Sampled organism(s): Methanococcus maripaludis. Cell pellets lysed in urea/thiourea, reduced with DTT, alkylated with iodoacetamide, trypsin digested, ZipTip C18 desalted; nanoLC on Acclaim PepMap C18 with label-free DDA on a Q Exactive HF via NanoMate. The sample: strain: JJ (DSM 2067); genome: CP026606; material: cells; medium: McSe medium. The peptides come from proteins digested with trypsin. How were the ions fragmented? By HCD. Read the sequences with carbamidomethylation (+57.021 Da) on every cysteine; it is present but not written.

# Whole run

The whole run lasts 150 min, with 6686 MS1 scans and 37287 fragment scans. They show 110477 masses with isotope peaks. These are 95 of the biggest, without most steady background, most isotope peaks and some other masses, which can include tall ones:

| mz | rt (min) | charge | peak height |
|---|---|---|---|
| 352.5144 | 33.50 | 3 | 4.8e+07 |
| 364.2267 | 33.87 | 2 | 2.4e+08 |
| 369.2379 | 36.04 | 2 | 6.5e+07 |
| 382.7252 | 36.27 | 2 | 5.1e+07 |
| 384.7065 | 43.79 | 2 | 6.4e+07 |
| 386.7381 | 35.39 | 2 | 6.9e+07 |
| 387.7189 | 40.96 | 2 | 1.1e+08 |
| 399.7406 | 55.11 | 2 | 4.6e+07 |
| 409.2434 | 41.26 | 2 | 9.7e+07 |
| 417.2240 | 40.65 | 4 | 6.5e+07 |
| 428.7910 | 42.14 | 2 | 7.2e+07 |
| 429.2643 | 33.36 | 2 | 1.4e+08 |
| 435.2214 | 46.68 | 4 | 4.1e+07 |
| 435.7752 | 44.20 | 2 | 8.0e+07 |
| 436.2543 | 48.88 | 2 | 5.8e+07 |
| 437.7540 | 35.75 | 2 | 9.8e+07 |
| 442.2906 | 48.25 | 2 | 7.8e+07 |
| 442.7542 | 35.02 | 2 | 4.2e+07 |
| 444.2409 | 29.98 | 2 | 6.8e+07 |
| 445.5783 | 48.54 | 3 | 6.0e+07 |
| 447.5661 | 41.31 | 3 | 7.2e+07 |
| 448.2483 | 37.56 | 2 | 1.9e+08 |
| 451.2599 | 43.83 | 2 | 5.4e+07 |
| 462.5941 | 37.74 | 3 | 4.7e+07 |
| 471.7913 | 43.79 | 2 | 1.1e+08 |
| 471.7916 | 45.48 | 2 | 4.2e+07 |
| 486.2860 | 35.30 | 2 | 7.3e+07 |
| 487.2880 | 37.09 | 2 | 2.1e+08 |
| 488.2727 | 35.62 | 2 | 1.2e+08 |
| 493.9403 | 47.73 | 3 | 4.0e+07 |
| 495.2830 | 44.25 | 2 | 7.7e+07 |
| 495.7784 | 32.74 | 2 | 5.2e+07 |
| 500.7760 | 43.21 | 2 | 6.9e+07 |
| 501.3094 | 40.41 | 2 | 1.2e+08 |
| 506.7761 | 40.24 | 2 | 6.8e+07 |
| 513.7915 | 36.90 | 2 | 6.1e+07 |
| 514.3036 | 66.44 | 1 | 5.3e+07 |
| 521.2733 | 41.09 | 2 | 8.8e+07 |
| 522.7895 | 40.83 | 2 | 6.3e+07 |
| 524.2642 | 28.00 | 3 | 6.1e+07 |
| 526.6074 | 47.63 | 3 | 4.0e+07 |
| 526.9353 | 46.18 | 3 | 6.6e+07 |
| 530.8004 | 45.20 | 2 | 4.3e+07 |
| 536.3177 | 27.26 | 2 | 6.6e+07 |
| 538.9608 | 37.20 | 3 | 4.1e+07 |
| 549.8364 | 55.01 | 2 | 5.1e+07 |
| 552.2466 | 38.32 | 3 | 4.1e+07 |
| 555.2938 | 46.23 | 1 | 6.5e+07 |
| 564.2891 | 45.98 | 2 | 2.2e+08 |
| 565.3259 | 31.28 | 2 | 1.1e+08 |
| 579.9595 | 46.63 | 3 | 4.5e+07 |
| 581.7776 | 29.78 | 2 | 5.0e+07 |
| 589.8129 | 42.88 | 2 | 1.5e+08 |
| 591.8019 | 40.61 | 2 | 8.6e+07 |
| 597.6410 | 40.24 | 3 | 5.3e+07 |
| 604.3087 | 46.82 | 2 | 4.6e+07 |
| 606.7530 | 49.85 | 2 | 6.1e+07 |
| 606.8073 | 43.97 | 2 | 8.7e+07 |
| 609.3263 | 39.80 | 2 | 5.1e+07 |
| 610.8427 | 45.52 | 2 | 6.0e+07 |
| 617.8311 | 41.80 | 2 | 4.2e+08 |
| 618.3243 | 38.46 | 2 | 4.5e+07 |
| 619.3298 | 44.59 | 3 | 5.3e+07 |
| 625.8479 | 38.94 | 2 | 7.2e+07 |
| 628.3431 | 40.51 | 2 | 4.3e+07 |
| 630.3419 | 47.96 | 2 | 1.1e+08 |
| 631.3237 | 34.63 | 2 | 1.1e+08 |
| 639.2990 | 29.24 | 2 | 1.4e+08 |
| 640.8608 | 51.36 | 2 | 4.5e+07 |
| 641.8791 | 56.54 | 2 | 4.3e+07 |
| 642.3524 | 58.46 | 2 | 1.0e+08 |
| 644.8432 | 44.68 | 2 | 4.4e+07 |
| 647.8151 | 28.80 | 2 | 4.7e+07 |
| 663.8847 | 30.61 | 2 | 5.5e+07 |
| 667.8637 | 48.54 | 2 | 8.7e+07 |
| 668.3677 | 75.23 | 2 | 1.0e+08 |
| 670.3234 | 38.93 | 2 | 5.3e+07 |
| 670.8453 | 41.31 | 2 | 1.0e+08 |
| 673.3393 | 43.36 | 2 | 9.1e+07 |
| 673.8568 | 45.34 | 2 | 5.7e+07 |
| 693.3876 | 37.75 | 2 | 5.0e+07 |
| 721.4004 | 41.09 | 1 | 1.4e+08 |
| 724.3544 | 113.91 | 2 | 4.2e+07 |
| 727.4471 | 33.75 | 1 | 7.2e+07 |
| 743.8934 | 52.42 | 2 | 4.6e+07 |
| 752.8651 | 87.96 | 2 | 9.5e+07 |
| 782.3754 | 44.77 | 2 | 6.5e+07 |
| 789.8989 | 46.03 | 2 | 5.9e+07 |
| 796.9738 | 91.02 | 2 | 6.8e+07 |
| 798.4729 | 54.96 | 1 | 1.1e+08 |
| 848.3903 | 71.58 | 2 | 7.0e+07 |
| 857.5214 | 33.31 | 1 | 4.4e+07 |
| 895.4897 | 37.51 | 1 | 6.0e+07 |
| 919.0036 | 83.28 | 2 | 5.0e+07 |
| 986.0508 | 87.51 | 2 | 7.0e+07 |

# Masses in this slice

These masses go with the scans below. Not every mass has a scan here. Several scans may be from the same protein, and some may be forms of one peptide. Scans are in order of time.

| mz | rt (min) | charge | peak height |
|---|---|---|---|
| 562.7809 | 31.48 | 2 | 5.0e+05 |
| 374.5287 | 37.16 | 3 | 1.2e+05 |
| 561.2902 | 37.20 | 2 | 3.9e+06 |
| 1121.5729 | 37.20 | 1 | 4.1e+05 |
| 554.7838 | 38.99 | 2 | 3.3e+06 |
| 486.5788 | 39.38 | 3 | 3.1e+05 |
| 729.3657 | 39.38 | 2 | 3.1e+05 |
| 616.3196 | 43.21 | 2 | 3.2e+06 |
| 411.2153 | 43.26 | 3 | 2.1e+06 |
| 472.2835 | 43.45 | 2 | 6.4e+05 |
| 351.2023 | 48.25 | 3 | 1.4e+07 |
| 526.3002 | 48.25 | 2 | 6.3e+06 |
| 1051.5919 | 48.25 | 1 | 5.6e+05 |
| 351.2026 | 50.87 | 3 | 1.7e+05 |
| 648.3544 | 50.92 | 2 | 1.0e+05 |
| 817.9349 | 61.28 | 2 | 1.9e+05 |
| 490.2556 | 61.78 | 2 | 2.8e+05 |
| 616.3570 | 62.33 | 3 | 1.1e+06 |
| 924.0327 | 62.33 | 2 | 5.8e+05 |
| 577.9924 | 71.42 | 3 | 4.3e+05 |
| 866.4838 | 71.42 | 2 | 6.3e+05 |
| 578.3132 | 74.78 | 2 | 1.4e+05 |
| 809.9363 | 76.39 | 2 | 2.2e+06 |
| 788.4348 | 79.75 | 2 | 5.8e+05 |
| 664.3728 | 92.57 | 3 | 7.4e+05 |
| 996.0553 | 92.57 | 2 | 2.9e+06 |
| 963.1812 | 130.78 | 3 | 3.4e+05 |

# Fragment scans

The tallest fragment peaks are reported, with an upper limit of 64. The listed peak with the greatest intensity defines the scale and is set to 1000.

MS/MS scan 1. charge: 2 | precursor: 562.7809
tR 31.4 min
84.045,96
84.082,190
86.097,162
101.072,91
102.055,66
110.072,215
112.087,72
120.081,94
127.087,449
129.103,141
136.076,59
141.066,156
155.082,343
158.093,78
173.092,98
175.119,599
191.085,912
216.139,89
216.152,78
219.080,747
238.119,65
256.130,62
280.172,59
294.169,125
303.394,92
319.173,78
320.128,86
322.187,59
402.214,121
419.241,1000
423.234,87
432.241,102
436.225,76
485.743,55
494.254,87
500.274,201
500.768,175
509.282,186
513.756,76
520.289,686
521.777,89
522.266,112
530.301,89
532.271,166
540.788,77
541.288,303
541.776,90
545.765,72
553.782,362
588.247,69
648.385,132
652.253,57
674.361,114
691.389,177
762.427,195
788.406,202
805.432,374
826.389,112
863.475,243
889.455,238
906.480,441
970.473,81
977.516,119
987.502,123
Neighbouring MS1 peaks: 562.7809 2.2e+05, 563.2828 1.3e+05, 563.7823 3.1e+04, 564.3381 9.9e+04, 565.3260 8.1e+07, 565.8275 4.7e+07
Match: M(ox)ATNK(carb)TPFR (confidence 90%)
From: Ribonuclease J (rnjB, A0A2L1CB48)
Peak assignments: 175.119 -> y1; 322.187 -> y2; 419.241 -> y3; 520.289 -> y4; 691.389 -> y5; 805.432 -> y6; 906.480 -> y7; 977.516 -> y8; 219.080 -> b2; 320.128 -> b3; 158.093 -> y1-NH3; 402.214 -> y3-NH3; 674.361 -> y5-NH3; 788.406 -> y6-NH3; 889.455 -> y7-NH3; 155.082 -> b2-CH4SO; 256.130 -> b3-CH4SO; 588.247 -> b5-NH3; 191.085 -> a2; 173.092 -> internal AT; 112.087 -> imm R-NH3; 120.081 -> imm F

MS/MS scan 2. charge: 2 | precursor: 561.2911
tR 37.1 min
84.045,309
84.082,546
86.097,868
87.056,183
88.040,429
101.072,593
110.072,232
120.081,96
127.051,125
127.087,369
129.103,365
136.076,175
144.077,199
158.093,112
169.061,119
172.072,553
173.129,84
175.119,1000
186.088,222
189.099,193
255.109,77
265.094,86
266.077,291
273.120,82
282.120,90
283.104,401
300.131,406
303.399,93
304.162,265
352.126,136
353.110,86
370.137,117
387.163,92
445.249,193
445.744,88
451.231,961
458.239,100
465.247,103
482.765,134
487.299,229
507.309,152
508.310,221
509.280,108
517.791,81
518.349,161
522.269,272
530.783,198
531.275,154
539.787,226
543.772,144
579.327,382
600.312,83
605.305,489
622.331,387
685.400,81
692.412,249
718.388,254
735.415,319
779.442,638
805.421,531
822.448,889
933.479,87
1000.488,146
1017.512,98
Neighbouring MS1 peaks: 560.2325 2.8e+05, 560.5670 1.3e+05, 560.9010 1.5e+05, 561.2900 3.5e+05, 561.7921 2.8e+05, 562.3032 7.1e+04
Match: NGQSLK(carb)FER (confidence 90%)
From: Ribonuclease J (rnjB, A0A2L1CB48)
Peak assignments: 175.119 -> y1; 304.162 -> y2; 451.231 -> y3; 622.331 -> y4; 735.415 -> y5; 822.448 -> y6; 172.072 -> b2; 300.131 -> b3; 387.163 -> b4; 158.093 -> y1-NH3; 605.305 -> y4-NH3; 718.388 -> y5-NH3; 805.421 -> y6-NH3; 933.479 -> y7-NH3; 282.120 -> b3-H2O; 283.104 -> b3-NH3; 370.137 -> b4-NH3; 87.056 -> a1; 144.077 -> a2; 186.088 -> internal GQ; 255.109 -> internal GQS-H2O; 273.120 -> internal GQS; 84.045 -> imm E-H2O; 86.097 -> imm L/I; 101.072 -> imm Q; 120.081 -> imm F

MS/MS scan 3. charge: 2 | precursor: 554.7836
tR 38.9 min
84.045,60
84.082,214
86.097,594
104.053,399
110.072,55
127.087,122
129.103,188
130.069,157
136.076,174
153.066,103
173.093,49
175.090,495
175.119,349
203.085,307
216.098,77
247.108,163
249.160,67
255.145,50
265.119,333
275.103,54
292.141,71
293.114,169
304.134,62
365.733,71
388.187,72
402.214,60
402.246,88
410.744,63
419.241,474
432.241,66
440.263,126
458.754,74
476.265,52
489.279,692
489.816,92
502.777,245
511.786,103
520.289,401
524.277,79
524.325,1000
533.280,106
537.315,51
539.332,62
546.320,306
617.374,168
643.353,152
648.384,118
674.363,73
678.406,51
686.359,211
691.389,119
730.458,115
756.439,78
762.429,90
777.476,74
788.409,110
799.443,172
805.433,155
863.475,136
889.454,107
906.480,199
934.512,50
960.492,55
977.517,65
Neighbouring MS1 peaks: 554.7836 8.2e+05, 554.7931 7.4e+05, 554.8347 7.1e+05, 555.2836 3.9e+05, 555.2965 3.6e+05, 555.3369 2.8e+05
Against scan 1, this peptide measures about 15.99 Da lighter. Shared peaks include that scan's y1, y3, y4, y5, y6, y7 and y8. Shifted by that mass: scan 1's b2 to 203.085, b3 to 304.134.
Match: MATNK(carb)TPFR (confidence 90%)
From: Ribonuclease J (rnjB, A0A2L1CB48)
Peak assignments: 175.119 -> y1; 419.241 -> y3; 520.289 -> y4; 691.389 -> y5; 805.433 -> y6; 906.480 -> y7; 977.517 -> y8; 203.085 -> b2; 304.134 -> b3; 402.214 -> y3-NH3; 674.363 -> y5-NH3; 788.409 -> y6-NH3; 889.454 -> y7-NH3; 960.492 -> y8-NH3; 175.090 -> a2; 104.053 -> imm M

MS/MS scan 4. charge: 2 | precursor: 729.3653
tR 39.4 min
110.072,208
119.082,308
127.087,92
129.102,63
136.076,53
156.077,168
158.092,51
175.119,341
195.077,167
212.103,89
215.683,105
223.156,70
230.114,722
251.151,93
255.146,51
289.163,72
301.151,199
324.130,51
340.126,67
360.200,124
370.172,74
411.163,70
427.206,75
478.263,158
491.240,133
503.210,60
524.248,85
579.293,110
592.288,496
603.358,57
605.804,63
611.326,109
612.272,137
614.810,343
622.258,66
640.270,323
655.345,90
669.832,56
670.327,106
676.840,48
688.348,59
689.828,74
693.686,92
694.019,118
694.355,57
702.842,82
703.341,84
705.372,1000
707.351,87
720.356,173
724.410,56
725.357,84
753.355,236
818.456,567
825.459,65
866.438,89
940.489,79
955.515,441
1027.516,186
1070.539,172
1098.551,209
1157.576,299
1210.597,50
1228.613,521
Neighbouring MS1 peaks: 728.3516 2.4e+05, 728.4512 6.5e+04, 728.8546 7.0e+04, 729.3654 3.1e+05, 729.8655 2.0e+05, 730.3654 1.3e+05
Match: TQASDHIITMANR (confidence 99%)
From: 23S rRNA (Cytosine1962-C5)-methyltransferase (rlmI_2, A0A2L1CCG3)
Peak assignments: 175.119 -> y1; 289.163 -> y2; 360.200 -> y3; 491.240 -> y4; 592.288 -> y5; 705.372 -> y6; 818.456 -> y7; 955.515 -> y8; 478.263 -> y8++; 1070.539 -> y9; 1157.576 -> y10; 579.293 -> y10++; 1228.613 -> y11; 614.810 -> y11++; 230.114 -> b2; 301.151 -> b3; 503.210 -> b5; 640.270 -> b6; 753.355 -> b7; 866.438 -> b8; 158.092 -> y1-NH3; 688.348 -> y6-NH3; 1210.597 -> y11-H2O; 605.804 -> y11-H2O++; 669.832 -> y12-H2O++; 670.327 -> y12-NH3++; 212.103 -> b2-H2O; 370.172 -> b4-H2O; 622.258 -> b6-H2O; 612.272 -> a6; 725.357 -> a7; 720.356 -> prec-H2O++; 223.156 -> internal HI-CO; 251.151 -> internal HI; 340.126 -> internal SDH; 411.163 -> internal ASDH; 110.072 -> imm H

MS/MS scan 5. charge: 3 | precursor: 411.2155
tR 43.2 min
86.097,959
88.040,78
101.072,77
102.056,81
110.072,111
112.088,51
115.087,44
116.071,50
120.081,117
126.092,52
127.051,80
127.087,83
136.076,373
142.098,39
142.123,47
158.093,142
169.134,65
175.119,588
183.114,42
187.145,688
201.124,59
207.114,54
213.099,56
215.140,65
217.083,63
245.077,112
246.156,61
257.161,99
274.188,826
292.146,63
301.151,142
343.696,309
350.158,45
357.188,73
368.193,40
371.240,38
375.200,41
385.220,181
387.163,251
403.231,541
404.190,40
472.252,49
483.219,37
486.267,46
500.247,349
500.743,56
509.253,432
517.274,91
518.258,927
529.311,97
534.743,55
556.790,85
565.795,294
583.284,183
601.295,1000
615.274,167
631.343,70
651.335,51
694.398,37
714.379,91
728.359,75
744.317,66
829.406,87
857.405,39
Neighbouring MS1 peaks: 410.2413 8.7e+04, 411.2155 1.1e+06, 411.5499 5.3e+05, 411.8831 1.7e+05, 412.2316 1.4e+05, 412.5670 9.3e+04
Match: TIRDDLDEVR (confidence 99%)
From: Uncharacterized protein (MMJJ_15770, A0A2L1CC46)
Peak assignments: 175.119 -> y1; 274.188 -> y2; 403.231 -> y3; 518.258 -> y4; 631.343 -> y5; 509.253 -> y8++; 565.795 -> y9++; 215.140 -> b2; 371.240 -> b3; 486.267 -> b4; 601.295 -> b5; 301.151 -> b5++; 714.379 -> b6; 829.406 -> b7; 158.093 -> y1-NH3; 257.161 -> y2-NH3; 385.220 -> y3-H2O; 500.247 -> y4-H2O; 728.359 -> y6-H2O; 500.743 -> y8-NH3++; 556.790 -> y9-H2O++; 583.284 -> b5-H2O; 292.146 -> b5-H2O++; 187.145 -> a2; 217.083 -> internal DE-CO; 245.077 -> internal DE; 387.163 -> internal RDD; 86.097 -> imm L/I; 88.040 -> imm D; 102.056 -> imm E; 112.088 -> imm R-NH3

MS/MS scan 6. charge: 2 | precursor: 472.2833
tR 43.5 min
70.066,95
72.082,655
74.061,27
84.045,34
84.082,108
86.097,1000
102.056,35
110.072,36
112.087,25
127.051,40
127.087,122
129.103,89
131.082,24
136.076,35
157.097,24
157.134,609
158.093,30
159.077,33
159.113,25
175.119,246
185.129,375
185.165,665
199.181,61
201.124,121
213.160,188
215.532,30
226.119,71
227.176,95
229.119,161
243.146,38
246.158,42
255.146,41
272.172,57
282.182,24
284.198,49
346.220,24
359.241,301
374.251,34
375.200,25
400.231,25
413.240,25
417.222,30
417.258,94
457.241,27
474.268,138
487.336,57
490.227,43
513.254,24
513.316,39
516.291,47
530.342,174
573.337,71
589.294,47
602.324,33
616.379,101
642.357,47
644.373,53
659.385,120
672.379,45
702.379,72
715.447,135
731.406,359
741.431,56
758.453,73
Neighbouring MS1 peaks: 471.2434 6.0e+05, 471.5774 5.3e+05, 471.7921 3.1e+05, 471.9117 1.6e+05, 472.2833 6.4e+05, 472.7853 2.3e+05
Match: LVSAVN(deam)LAR (confidence 99%)
From: AMP phosphorylase (MMP0327, Q6M0E4)
Peak assignments: 175.119 -> y1; 246.158 -> y2; 359.241 -> y3; 474.268 -> y4; 573.337 -> y5; 644.373 -> y6; 731.406 -> y7; 213.160 -> b2; 158.093 -> y1-NH3; 457.241 -> y4-NH3; 282.182 -> b3-H2O; 185.165 -> a2; 131.082 -> internal SA-CO; 157.134 -> internal LA-CO; 159.077 -> internal SA; 185.129 -> internal LA; 201.124 -> internal N(deam)L-CO; 229.119 -> internal N(deam)L; 72.082 -> imm V; 86.097 -> imm L/I; 112.087 -> imm R-NH3

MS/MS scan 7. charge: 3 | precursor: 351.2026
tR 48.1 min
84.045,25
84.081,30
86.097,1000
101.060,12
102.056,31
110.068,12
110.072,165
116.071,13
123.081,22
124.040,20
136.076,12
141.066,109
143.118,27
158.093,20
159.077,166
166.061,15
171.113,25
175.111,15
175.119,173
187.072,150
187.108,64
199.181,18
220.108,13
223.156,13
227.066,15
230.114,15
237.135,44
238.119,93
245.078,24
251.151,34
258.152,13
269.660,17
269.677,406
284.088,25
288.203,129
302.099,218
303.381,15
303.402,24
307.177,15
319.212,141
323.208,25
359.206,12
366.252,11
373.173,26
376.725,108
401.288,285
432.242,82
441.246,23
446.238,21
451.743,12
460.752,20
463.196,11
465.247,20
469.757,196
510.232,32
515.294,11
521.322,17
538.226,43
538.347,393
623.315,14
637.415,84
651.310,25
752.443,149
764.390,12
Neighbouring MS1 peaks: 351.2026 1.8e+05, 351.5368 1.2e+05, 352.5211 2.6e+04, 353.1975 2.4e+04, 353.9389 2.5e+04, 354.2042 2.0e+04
Match: LGEDVHLLR (confidence 99%)
From: Ribonuclease J (rnjB, A0A2L1CB48)
Peak assignments: 175.119 -> y1; 288.203 -> y2; 401.288 -> y3; 538.347 -> y4; 269.677 -> y4++; 637.415 -> y5; 319.212 -> y5++; 752.443 -> y6; 376.725 -> y6++; 441.246 -> y7++; 469.757 -> y8++; 171.113 -> b2; 651.310 -> b6; 764.390 -> b7; 158.093 -> y1-NH3; 521.322 -> y4-NH3; 432.242 -> y7-H2O++; 460.752 -> y8-H2O++; 143.118 -> a2; 623.315 -> a6; 159.077 -> internal GE-CO; 187.072 -> internal GE; 223.156 -> internal HL-CO; 227.066 -> internal ED-H2O; 237.135 -> internal VH; 245.078 -> internal ED; 251.151 -> internal HL; 284.088 -> internal GED-H2O; 302.099 -> internal GED; 465.247 -> internal DVHL; 84.045 -> imm E-H2O; 86.097 -> imm L/I; 102.056 -> imm E; 110.072 -> imm H

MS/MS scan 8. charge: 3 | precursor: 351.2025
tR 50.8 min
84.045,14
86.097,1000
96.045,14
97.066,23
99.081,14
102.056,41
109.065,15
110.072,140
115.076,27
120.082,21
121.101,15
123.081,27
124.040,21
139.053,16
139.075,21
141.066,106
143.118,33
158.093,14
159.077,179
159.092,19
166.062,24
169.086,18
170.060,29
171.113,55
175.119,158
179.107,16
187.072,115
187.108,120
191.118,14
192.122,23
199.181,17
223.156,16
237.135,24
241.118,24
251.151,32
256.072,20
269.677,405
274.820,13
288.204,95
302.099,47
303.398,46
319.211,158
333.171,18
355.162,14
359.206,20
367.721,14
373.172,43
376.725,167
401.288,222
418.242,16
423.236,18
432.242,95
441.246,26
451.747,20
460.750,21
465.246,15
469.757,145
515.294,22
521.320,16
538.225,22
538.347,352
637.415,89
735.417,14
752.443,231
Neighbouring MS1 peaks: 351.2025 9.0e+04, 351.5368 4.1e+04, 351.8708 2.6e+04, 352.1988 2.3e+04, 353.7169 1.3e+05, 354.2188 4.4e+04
The same precursor as scan 7, but 3 min later. The peaks in common include scan 7's y4, y4++, y5, y5++, y6, y6++, y7++ and y8++.
Match: LGEDVHLLR (confidence 99%)
From: Ribonuclease J (rnjB, A0A2L1CB48)
Peak assignments: 175.119 -> y1; 288.204 -> y2; 401.288 -> y3; 538.347 -> y4; 269.677 -> y4++; 637.415 -> y5; 319.211 -> y5++; 752.443 -> y6; 376.725 -> y6++; 441.246 -> y7++; 469.757 -> y8++; 171.113 -> b2; 158.093 -> y1-NH3; 521.320 -> y4-NH3; 735.417 -> y6-NH3; 367.721 -> y6-H2O++; 432.242 -> y7-H2O++; 460.750 -> y8-H2O++; 143.118 -> a2; 159.077 -> internal GE-CO; 187.072 -> internal GE; 223.156 -> internal HL-CO; 237.135 -> internal VH; 251.151 -> internal HL; 302.099 -> internal GED; 465.246 -> internal DVHL; 84.045 -> imm E-H2O; 86.097 -> imm L/I; 102.056 -> imm E; 110.072 -> imm H

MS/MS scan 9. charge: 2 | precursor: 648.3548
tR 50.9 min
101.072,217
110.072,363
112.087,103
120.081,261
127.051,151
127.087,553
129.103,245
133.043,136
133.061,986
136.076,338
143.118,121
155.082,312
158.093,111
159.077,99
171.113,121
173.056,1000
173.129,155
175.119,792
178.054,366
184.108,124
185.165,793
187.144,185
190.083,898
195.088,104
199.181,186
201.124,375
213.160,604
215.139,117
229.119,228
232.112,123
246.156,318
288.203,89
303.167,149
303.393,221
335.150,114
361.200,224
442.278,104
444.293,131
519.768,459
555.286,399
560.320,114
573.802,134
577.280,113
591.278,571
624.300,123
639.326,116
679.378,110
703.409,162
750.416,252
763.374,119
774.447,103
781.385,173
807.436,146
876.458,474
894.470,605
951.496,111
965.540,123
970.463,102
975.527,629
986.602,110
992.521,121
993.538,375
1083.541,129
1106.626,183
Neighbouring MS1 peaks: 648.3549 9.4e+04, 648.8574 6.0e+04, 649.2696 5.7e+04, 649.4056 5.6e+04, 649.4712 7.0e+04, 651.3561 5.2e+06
Match: VLIESHAGSVIGN (confidence 99%)
From: AMP phosphorylase (MMP0327, Q6M0E4) (or a close relative)
Peak assignments: 133.061 -> y1; 190.083 -> y2; 303.167 -> y3; 970.463 -> y10; 1083.541 -> y11; 213.160 -> b2; 679.378 -> b6; 750.416 -> b7; 807.436 -> b8; 894.470 -> b9; 993.538 -> b10; 1106.626 -> b11; 173.056 -> y2-NH3; 876.458 -> b9-H2O; 975.527 -> b10-H2O; 185.165 -> a2; 965.540 -> a10; 143.118 -> internal IG-CO; 171.113 -> internal IG; 110.072 -> imm H

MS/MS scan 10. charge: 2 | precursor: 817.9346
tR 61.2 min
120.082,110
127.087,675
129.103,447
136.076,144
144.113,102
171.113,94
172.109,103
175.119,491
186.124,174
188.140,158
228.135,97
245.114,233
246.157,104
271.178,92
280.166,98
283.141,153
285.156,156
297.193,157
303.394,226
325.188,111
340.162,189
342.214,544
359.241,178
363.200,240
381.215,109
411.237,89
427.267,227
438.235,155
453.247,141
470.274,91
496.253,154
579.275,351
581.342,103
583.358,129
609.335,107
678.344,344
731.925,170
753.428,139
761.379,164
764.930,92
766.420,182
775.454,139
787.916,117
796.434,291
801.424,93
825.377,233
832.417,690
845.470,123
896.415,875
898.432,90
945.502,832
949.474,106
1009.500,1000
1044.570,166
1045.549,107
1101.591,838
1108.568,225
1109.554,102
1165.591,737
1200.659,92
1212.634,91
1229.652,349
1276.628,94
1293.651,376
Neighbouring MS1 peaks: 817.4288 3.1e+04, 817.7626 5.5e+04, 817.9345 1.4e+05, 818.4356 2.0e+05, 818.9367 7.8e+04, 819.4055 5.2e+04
Match: unidentified

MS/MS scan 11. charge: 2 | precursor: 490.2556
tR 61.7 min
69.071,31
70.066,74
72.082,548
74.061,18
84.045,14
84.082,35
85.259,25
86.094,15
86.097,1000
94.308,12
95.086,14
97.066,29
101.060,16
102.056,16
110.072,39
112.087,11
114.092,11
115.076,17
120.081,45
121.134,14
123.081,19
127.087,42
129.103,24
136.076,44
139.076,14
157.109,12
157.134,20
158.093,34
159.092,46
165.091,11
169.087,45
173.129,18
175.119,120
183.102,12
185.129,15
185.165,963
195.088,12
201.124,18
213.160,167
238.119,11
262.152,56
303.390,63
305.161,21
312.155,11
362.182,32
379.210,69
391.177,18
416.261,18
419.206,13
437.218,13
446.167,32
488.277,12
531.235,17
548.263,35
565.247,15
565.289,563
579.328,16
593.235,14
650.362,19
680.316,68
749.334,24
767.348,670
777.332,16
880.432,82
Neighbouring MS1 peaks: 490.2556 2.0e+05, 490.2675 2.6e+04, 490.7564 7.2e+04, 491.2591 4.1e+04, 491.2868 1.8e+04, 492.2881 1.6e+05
Match: VISDWGFR (confidence 99%)
From: Glycosyltransferase involved in cell wall biosynthesis (HNP90_000118, A0A7J9PEP6)
Peak assignments: 175.119 -> y1; 379.210 -> y3; 565.289 -> y4; 680.316 -> y5; 767.348 -> y6; 880.432 -> y7; 213.160 -> b2; 157.109 -> y1-H2O; 158.093 -> y1-NH3; 305.161 -> y2-NH3; 362.182 -> y3-NH3; 548.263 -> y4-NH3; 749.334 -> y6-H2O; 185.165 -> a2; 173.129 -> internal IS-CO; 201.124 -> internal IS; 391.177 -> internal WGF; 446.167 -> internal SDWG; 72.082 -> imm V; 86.097 -> imm L/I; 112.087 -> imm R-NH3; 120.081 -> imm F; 159.092 -> imm W

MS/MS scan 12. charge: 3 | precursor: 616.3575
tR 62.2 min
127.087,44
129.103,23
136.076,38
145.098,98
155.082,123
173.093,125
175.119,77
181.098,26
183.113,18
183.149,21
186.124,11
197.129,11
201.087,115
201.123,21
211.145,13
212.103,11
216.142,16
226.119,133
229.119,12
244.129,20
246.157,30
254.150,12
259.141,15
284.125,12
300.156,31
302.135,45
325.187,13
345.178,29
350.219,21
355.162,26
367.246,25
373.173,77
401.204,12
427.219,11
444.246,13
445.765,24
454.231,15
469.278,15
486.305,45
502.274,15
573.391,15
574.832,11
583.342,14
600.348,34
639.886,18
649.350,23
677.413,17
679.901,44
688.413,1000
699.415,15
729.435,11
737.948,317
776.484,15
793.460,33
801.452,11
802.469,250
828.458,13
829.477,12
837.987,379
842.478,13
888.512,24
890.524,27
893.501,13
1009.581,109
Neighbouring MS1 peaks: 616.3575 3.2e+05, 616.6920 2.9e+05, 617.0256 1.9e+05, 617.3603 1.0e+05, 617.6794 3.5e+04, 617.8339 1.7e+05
Match: ATAEVPLRPNVVNPITR (confidence 99%)
From: Fumarate hydratase subunit alpha (HNP85_001565, A0A8T4H351)
Peak assignments: 175.119 -> y1; 486.305 -> y4; 600.348 -> y5; 699.415 -> y6; 1009.581 -> y9; 583.342 -> y10++; 639.886 -> y11++; 688.413 -> y12++; 737.948 -> y13++; 802.469 -> y14++; 837.987 -> y15++; 888.512 -> y16++; 173.093 -> b2; 244.129 -> b3; 373.173 -> b4; 574.832 -> b11++; 259.141 -> y2-NH3; 186.124 -> y3-H2O++; 469.278 -> y4-NH3; 679.901 -> y12-NH3++; 729.435 -> y13-NH3++; 793.460 -> y14-H2O++; 829.477 -> y15-NH3++; 155.082 -> b2-H2O; 226.119 -> b3-H2O; 355.162 -> b4-H2O; 454.231 -> b5-H2O; 828.458 -> b16-NH3++; 145.098 -> a2; 345.178 -> a4; 183.149 -> internal PL-CO; 197.129 -> internal VP; 201.087 -> internal AE; 201.123 -> internal EV-CO; 211.145 -> internal PL; 212.103 -> internal PN; 229.119 -> internal EV; 284.125 -> internal TAE-H2O; 300.156 -> internal AEV; 302.135 -> internal TAE; 325.187 -> internal NPI; 367.246 -> internal PLR; 401.204 -> internal TAEV; 677.413 -> internal PLRPNV

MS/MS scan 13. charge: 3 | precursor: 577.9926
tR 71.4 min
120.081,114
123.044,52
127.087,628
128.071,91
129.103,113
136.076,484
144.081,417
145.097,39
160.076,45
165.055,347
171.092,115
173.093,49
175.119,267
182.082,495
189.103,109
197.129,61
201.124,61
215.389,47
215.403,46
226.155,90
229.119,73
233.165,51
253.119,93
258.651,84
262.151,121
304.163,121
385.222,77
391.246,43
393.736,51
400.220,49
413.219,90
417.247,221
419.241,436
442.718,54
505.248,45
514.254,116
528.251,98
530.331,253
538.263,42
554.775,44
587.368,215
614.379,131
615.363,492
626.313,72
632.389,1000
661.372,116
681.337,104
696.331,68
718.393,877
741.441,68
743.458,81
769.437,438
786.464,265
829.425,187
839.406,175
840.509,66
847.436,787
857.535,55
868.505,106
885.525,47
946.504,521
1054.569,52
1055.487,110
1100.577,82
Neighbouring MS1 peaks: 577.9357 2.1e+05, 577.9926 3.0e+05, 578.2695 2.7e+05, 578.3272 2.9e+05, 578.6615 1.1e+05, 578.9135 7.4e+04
Match: RVYPVK(carb)VEGMLIER (confidence 90%)
From: AMP phosphorylase (MMP0327, Q6M0E4) (or a close relative)
Peak assignments: 175.119 -> y1; 304.163 -> y2; 417.247 -> y3; 530.331 -> y4; 661.372 -> y5; 718.393 -> y6; 847.436 -> y7; 946.504 -> y8; 419.241 -> b3; 258.651 -> b4++; 615.363 -> b5; 786.464 -> b6; 393.736 -> b6++; 885.525 -> b7; 400.220 -> y3-NH3; 829.425 -> y7-H2O; 1100.577 -> y9-NH3; 769.437 -> b6-NH3; 385.222 -> b6-NH3++; 868.505 -> b7-NH3; 1054.569 -> b9-NH3; 391.246 -> a3; 587.368 -> a5; 857.535 -> a7; 197.129 -> internal PV; 201.124 -> internal VE-CO; 229.119 -> internal VE; 136.076 -> imm Y

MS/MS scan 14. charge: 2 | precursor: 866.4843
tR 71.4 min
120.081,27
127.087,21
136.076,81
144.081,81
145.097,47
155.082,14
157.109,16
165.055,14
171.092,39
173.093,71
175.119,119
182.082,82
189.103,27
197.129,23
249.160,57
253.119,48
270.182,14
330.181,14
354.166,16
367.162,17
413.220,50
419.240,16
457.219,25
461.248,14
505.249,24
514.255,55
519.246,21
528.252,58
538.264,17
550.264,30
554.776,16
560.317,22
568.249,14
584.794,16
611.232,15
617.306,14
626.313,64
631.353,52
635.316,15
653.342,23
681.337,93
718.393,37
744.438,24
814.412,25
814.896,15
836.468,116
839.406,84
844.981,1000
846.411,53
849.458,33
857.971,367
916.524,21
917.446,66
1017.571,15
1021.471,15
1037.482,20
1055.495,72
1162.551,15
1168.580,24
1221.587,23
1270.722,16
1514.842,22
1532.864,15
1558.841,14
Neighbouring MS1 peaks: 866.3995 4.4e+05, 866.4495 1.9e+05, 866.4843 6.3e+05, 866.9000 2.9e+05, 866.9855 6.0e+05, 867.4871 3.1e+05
Match: no confident match

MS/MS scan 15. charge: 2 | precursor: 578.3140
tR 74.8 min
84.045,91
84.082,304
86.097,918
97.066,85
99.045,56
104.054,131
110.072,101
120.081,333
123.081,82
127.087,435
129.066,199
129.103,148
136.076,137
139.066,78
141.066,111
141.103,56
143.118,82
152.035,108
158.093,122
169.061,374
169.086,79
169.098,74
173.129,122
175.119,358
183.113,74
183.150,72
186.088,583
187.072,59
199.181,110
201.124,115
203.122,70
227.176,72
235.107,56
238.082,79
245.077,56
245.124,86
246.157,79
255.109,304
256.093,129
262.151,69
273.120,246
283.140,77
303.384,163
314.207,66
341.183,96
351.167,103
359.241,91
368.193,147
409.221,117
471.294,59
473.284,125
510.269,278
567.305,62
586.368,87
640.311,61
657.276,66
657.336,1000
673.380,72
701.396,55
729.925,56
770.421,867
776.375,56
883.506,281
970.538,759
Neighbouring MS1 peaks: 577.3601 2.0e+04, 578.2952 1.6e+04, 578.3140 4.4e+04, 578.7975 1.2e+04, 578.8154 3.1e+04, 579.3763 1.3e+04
Match: GQSLIFTFSR (confidence 99%)
From: Helicase (HNP85_000994, A0A8T4H6C6)
Peak assignments: 175.119 -> y1; 262.151 -> y2; 409.221 -> y3; 510.269 -> y4; 657.336 -> y5; 770.421 -> y6; 883.506 -> y7; 970.538 -> y8; 186.088 -> b2; 273.120 -> b3; 640.311 -> y5-NH3; 169.061 -> b2-NH3; 255.109 -> b3-H2O; 256.093 -> b3-NH3; 368.193 -> b4-H2O; 158.093 -> a2; 245.124 -> a3; 173.129 -> internal SL-CO; 183.113 -> internal SL-H2O; 199.181 -> internal LI-CO; 201.124 -> internal SL; 227.176 -> internal LI; 235.107 -> internal FS; 314.207 -> internal SLI; 84.045 -> imm Q-NH3; 86.097 -> imm L/I; 120.081 -> imm F

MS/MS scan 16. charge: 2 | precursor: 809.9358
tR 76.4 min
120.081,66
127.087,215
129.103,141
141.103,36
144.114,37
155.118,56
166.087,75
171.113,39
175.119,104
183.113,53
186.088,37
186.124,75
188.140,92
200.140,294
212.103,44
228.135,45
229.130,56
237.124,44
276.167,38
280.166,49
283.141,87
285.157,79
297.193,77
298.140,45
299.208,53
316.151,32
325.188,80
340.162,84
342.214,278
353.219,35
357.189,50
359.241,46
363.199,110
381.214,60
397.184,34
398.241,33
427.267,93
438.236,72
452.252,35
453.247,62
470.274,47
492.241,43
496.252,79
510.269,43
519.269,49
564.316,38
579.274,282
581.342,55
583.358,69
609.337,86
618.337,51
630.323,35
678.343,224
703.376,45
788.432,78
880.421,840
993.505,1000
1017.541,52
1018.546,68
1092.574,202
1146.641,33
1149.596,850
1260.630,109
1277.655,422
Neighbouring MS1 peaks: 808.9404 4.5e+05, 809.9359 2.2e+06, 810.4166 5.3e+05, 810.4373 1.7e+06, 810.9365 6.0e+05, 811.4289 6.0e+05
Match: IGK(carb)QGVIAMVSESTR (confidence 80%); else (carb)-IGKQGVIAMVSESTR (confidence 5%)
From: Ribonuclease J (rnjB, A0A2L1CB48)
Peak assignments (best match): 175.119 -> y1; 276.167 -> y2; 363.199 -> y3; 492.241 -> y4; 579.274 -> y5; 678.343 -> y6; 880.421 -> y8; 993.505 -> y9; 1092.574 -> y10; 1149.596 -> y11; 1277.655 -> y12; 171.113 -> b2; 342.214 -> b3; 470.274 -> b4; 564.316 -> b11++; 1260.630 -> y12-NH3; 630.323 -> y12-H2O++; 325.188 -> b3-NH3; 453.247 -> b4-NH3; 510.269 -> b5-NH3; 609.337 -> b6-NH3; 186.088 -> internal QG; 229.130 -> internal GK(carb); 285.157 -> internal QGV; 298.140 -> internal VSE-H2O; 316.151 -> internal VSE; 357.189 -> internal GK(carb)Q; 398.241 -> internal QGVI

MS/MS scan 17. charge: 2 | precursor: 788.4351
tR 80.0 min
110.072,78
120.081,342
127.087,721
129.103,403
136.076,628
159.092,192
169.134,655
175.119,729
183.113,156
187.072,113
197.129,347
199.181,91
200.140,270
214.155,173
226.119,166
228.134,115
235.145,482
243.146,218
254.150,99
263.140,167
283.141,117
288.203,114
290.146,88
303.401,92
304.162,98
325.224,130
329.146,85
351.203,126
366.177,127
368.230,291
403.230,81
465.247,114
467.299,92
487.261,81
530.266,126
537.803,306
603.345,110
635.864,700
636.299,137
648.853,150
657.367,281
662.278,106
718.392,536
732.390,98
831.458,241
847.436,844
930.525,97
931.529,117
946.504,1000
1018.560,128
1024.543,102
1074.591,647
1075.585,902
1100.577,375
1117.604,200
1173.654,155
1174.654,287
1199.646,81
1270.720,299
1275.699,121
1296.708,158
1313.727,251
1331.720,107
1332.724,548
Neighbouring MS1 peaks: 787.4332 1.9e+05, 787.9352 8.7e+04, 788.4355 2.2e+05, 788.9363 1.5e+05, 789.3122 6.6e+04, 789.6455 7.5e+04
Match: no peptide assigned

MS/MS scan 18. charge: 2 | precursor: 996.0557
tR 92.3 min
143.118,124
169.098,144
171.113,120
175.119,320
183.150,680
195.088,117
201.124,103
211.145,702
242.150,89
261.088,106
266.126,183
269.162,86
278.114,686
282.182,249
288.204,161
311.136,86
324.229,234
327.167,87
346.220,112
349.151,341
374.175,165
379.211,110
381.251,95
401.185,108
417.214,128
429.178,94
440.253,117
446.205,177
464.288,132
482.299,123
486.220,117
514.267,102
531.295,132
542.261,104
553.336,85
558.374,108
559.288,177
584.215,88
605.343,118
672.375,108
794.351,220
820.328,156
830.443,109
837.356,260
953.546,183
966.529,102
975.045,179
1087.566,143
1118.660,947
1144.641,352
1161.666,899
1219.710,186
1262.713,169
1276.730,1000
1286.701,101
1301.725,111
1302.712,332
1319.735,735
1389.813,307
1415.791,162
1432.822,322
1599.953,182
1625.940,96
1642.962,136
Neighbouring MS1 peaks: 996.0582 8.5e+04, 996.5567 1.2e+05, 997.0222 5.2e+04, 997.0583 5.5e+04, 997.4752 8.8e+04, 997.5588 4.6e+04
Match: YNAPIIGTPYTLELVK(carb)R (confidence 90%)
From: Ribonuclease J (rnjB, A0A2L1CB48)
Peak assignments: 175.119 -> y1; 346.220 -> y2; 558.374 -> y4; 1161.666 -> y9; 1262.713 -> y10; 1319.735 -> y11; 1432.822 -> y12; 1642.962 -> y14; 278.114 -> b2; 349.151 -> b3; 446.205 -> b4; 559.288 -> b5; 672.375 -> b6; 830.443 -> b8; 1144.641 -> y9-NH3; 1301.725 -> y11-H2O; 1302.712 -> y11-NH3; 1415.791 -> y12-NH3; 1625.940 -> y14-NH3; 261.088 -> b2-NH3; 429.178 -> b4-NH3; 542.261 -> b5-NH3; 531.295 -> a5; 143.118 -> internal IG-CO; 169.098 -> internal AP; 171.113 -> internal IG; 183.150 -> internal PI-CO; 211.145 -> internal PI; 282.182 -> internal API; 324.229 -> internal PII; 381.251 -> internal PIIG; 482.299 -> internal PIIGT

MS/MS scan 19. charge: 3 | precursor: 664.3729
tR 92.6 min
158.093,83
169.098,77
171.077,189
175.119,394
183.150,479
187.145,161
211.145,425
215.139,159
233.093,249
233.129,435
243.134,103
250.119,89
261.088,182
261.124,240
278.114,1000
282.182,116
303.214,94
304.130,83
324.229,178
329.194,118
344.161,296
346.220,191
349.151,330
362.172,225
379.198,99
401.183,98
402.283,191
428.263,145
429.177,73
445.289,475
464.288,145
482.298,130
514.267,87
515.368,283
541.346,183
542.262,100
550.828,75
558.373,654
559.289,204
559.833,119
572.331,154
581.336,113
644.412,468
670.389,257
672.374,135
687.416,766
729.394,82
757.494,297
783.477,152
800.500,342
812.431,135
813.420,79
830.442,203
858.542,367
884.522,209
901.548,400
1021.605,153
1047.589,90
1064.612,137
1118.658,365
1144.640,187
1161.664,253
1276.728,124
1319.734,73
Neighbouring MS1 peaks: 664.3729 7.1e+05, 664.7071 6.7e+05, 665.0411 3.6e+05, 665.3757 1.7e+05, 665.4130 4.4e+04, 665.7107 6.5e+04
Same neutral mass as scan 18, in a different charge state and at about the same time. The peaks in common include that scan's b5, b6, b8, y1, y2, y4, y9 and y11.
Match: YNAPIIGTPYTLELVK(carb)R (confidence 90%)
From: Ribonuclease J (rnjB, A0A2L1CB48)
Peak assignments: 175.119 -> y1; 346.220 -> y2; 445.289 -> y3; 558.373 -> y4; 687.416 -> y5; 800.500 -> y6; 901.548 -> y7; 1064.612 -> y8; 1161.664 -> y9; 581.336 -> y9++; 1319.734 -> y11; 278.114 -> b2; 349.151 -> b3; 559.289 -> b5; 672.374 -> b6; 729.394 -> b7; 830.442 -> b8; 158.093 -> y1-NH3; 329.194 -> y2-NH3; 428.263 -> y3-NH3; 541.346 -> y4-NH3; 670.389 -> y5-NH3; 783.477 -> y6-NH3; 884.522 -> y7-NH3; 1047.589 -> y8-NH3; 1144.640 -> y9-NH3; 572.331 -> y9-H2O++; 261.088 -> b2-NH3; 429.177 -> b4-NH3; 542.262 -> b5-NH3; 812.431 -> b8-H2O; 813.420 -> b8-NH3; 250.119 -> a2; 169.098 -> internal AP; 183.150 -> internal PI-CO; 187.145 -> internal TL-CO; 211.145 -> internal PI; 215.139 -> internal TL; 233.129 -> internal PY-CO; 243.134 -> internal LE; 261.124 -> internal PY; 282.182 -> internal API; 324.229 -> internal PII; 344.161 -> internal TPY-H2O; 362.172 -> internal TPY; 482.298 -> internal PIIGT

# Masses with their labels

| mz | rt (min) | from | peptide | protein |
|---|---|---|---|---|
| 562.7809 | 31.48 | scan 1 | M(ox)ATNK(carb)TPFR | rnjB |
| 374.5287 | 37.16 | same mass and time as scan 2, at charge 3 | NGQSLK(carb)FER | rnjB |
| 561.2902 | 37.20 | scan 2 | NGQSLK(carb)FER | rnjB |
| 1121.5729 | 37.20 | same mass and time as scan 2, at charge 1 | NGQSLK(carb)FER | rnjB |
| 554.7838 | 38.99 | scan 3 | MATNK(carb)TPFR | rnjB |
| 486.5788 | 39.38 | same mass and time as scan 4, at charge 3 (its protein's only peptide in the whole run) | TQASDHIITMANR | 23S rRNA (Cytosine1962-C5)-methyltransferase (A0A2L1CCG3) (rests on one peptide) |
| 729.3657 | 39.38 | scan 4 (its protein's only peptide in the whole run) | TQASDHIITMANR | 23S rRNA (Cytosine1962-C5)-methyltransferase (A0A2L1CCG3) (rests on one peptide) |
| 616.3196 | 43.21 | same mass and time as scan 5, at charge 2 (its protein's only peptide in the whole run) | TIRDDLDEVR | Uncharacterized protein (A0A2L1CC46) (rests on one peptide) |
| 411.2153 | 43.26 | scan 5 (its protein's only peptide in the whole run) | TIRDDLDEVR | Uncharacterized protein (A0A2L1CC46) (rests on one peptide) |
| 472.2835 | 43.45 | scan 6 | LVSAVN(deam)LAR | MMP0327 |
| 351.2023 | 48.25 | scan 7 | LGEDVHLLR | rnjB |
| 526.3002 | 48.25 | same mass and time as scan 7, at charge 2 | LGEDVHLLR | rnjB |
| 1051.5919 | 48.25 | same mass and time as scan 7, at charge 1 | LGEDVHLLR | rnjB |
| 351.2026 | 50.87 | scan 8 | LGEDVHLLR | rnjB |
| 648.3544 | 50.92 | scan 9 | VLIESHAGSVIGN | MMP0327 (or a close relative) |
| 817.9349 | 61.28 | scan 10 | unlabelled | - |
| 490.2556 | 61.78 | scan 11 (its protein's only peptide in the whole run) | VISDWGFR | Glycosyltransferase involved in cell wall biosynthesis (A0A7J9PEP6) (rests on one peptide) |
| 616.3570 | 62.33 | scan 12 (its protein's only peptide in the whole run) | ATAEVPLRPNVVNPITR | Fumarate hydratase subunit alpha (A0A8T4H351) (rests on one peptide) |
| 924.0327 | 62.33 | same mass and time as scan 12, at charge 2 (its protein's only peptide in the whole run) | ATAEVPLRPNVVNPITR | Fumarate hydratase subunit alpha (A0A8T4H351) (rests on one peptide) |
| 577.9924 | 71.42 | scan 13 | RVYPVK(carb)VEGMLIER | MMP0327 (or a close relative) |
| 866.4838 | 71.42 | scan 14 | unlabelled | - |
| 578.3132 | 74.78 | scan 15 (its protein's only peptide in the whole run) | GQSLIFTFSR | Helicase (A0A8T4H6C6) (rests on one peptide) |
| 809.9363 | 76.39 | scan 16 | IGK(carb)QGVIAMVSESTR (site uncertain) | rnjB |
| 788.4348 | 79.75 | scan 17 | unlabelled | - |
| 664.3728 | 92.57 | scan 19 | YNAPIIGTPYTLELVK(carb)R | rnjB |
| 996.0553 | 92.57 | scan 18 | YNAPIIGTPYTLELVK(carb)R | rnjB |
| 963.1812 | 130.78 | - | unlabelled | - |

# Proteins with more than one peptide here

- Scans 1, 2, 3, 7, 8, 16, 18 and 19: 5 peptides of Ribonuclease J (rnjB, A0A2L1CB48). These scans cover residues 97-113, 194-208, 333-341 and 429-446 of its 448 residues.
- Scans 6, 9 and 13: 3 peptides of AMP phosphorylase (MMP0327, Q6M0E4). These scans cover residues 36-48 and 479-501 of its 505 residues. 2 of the peptides could also come from a close relative.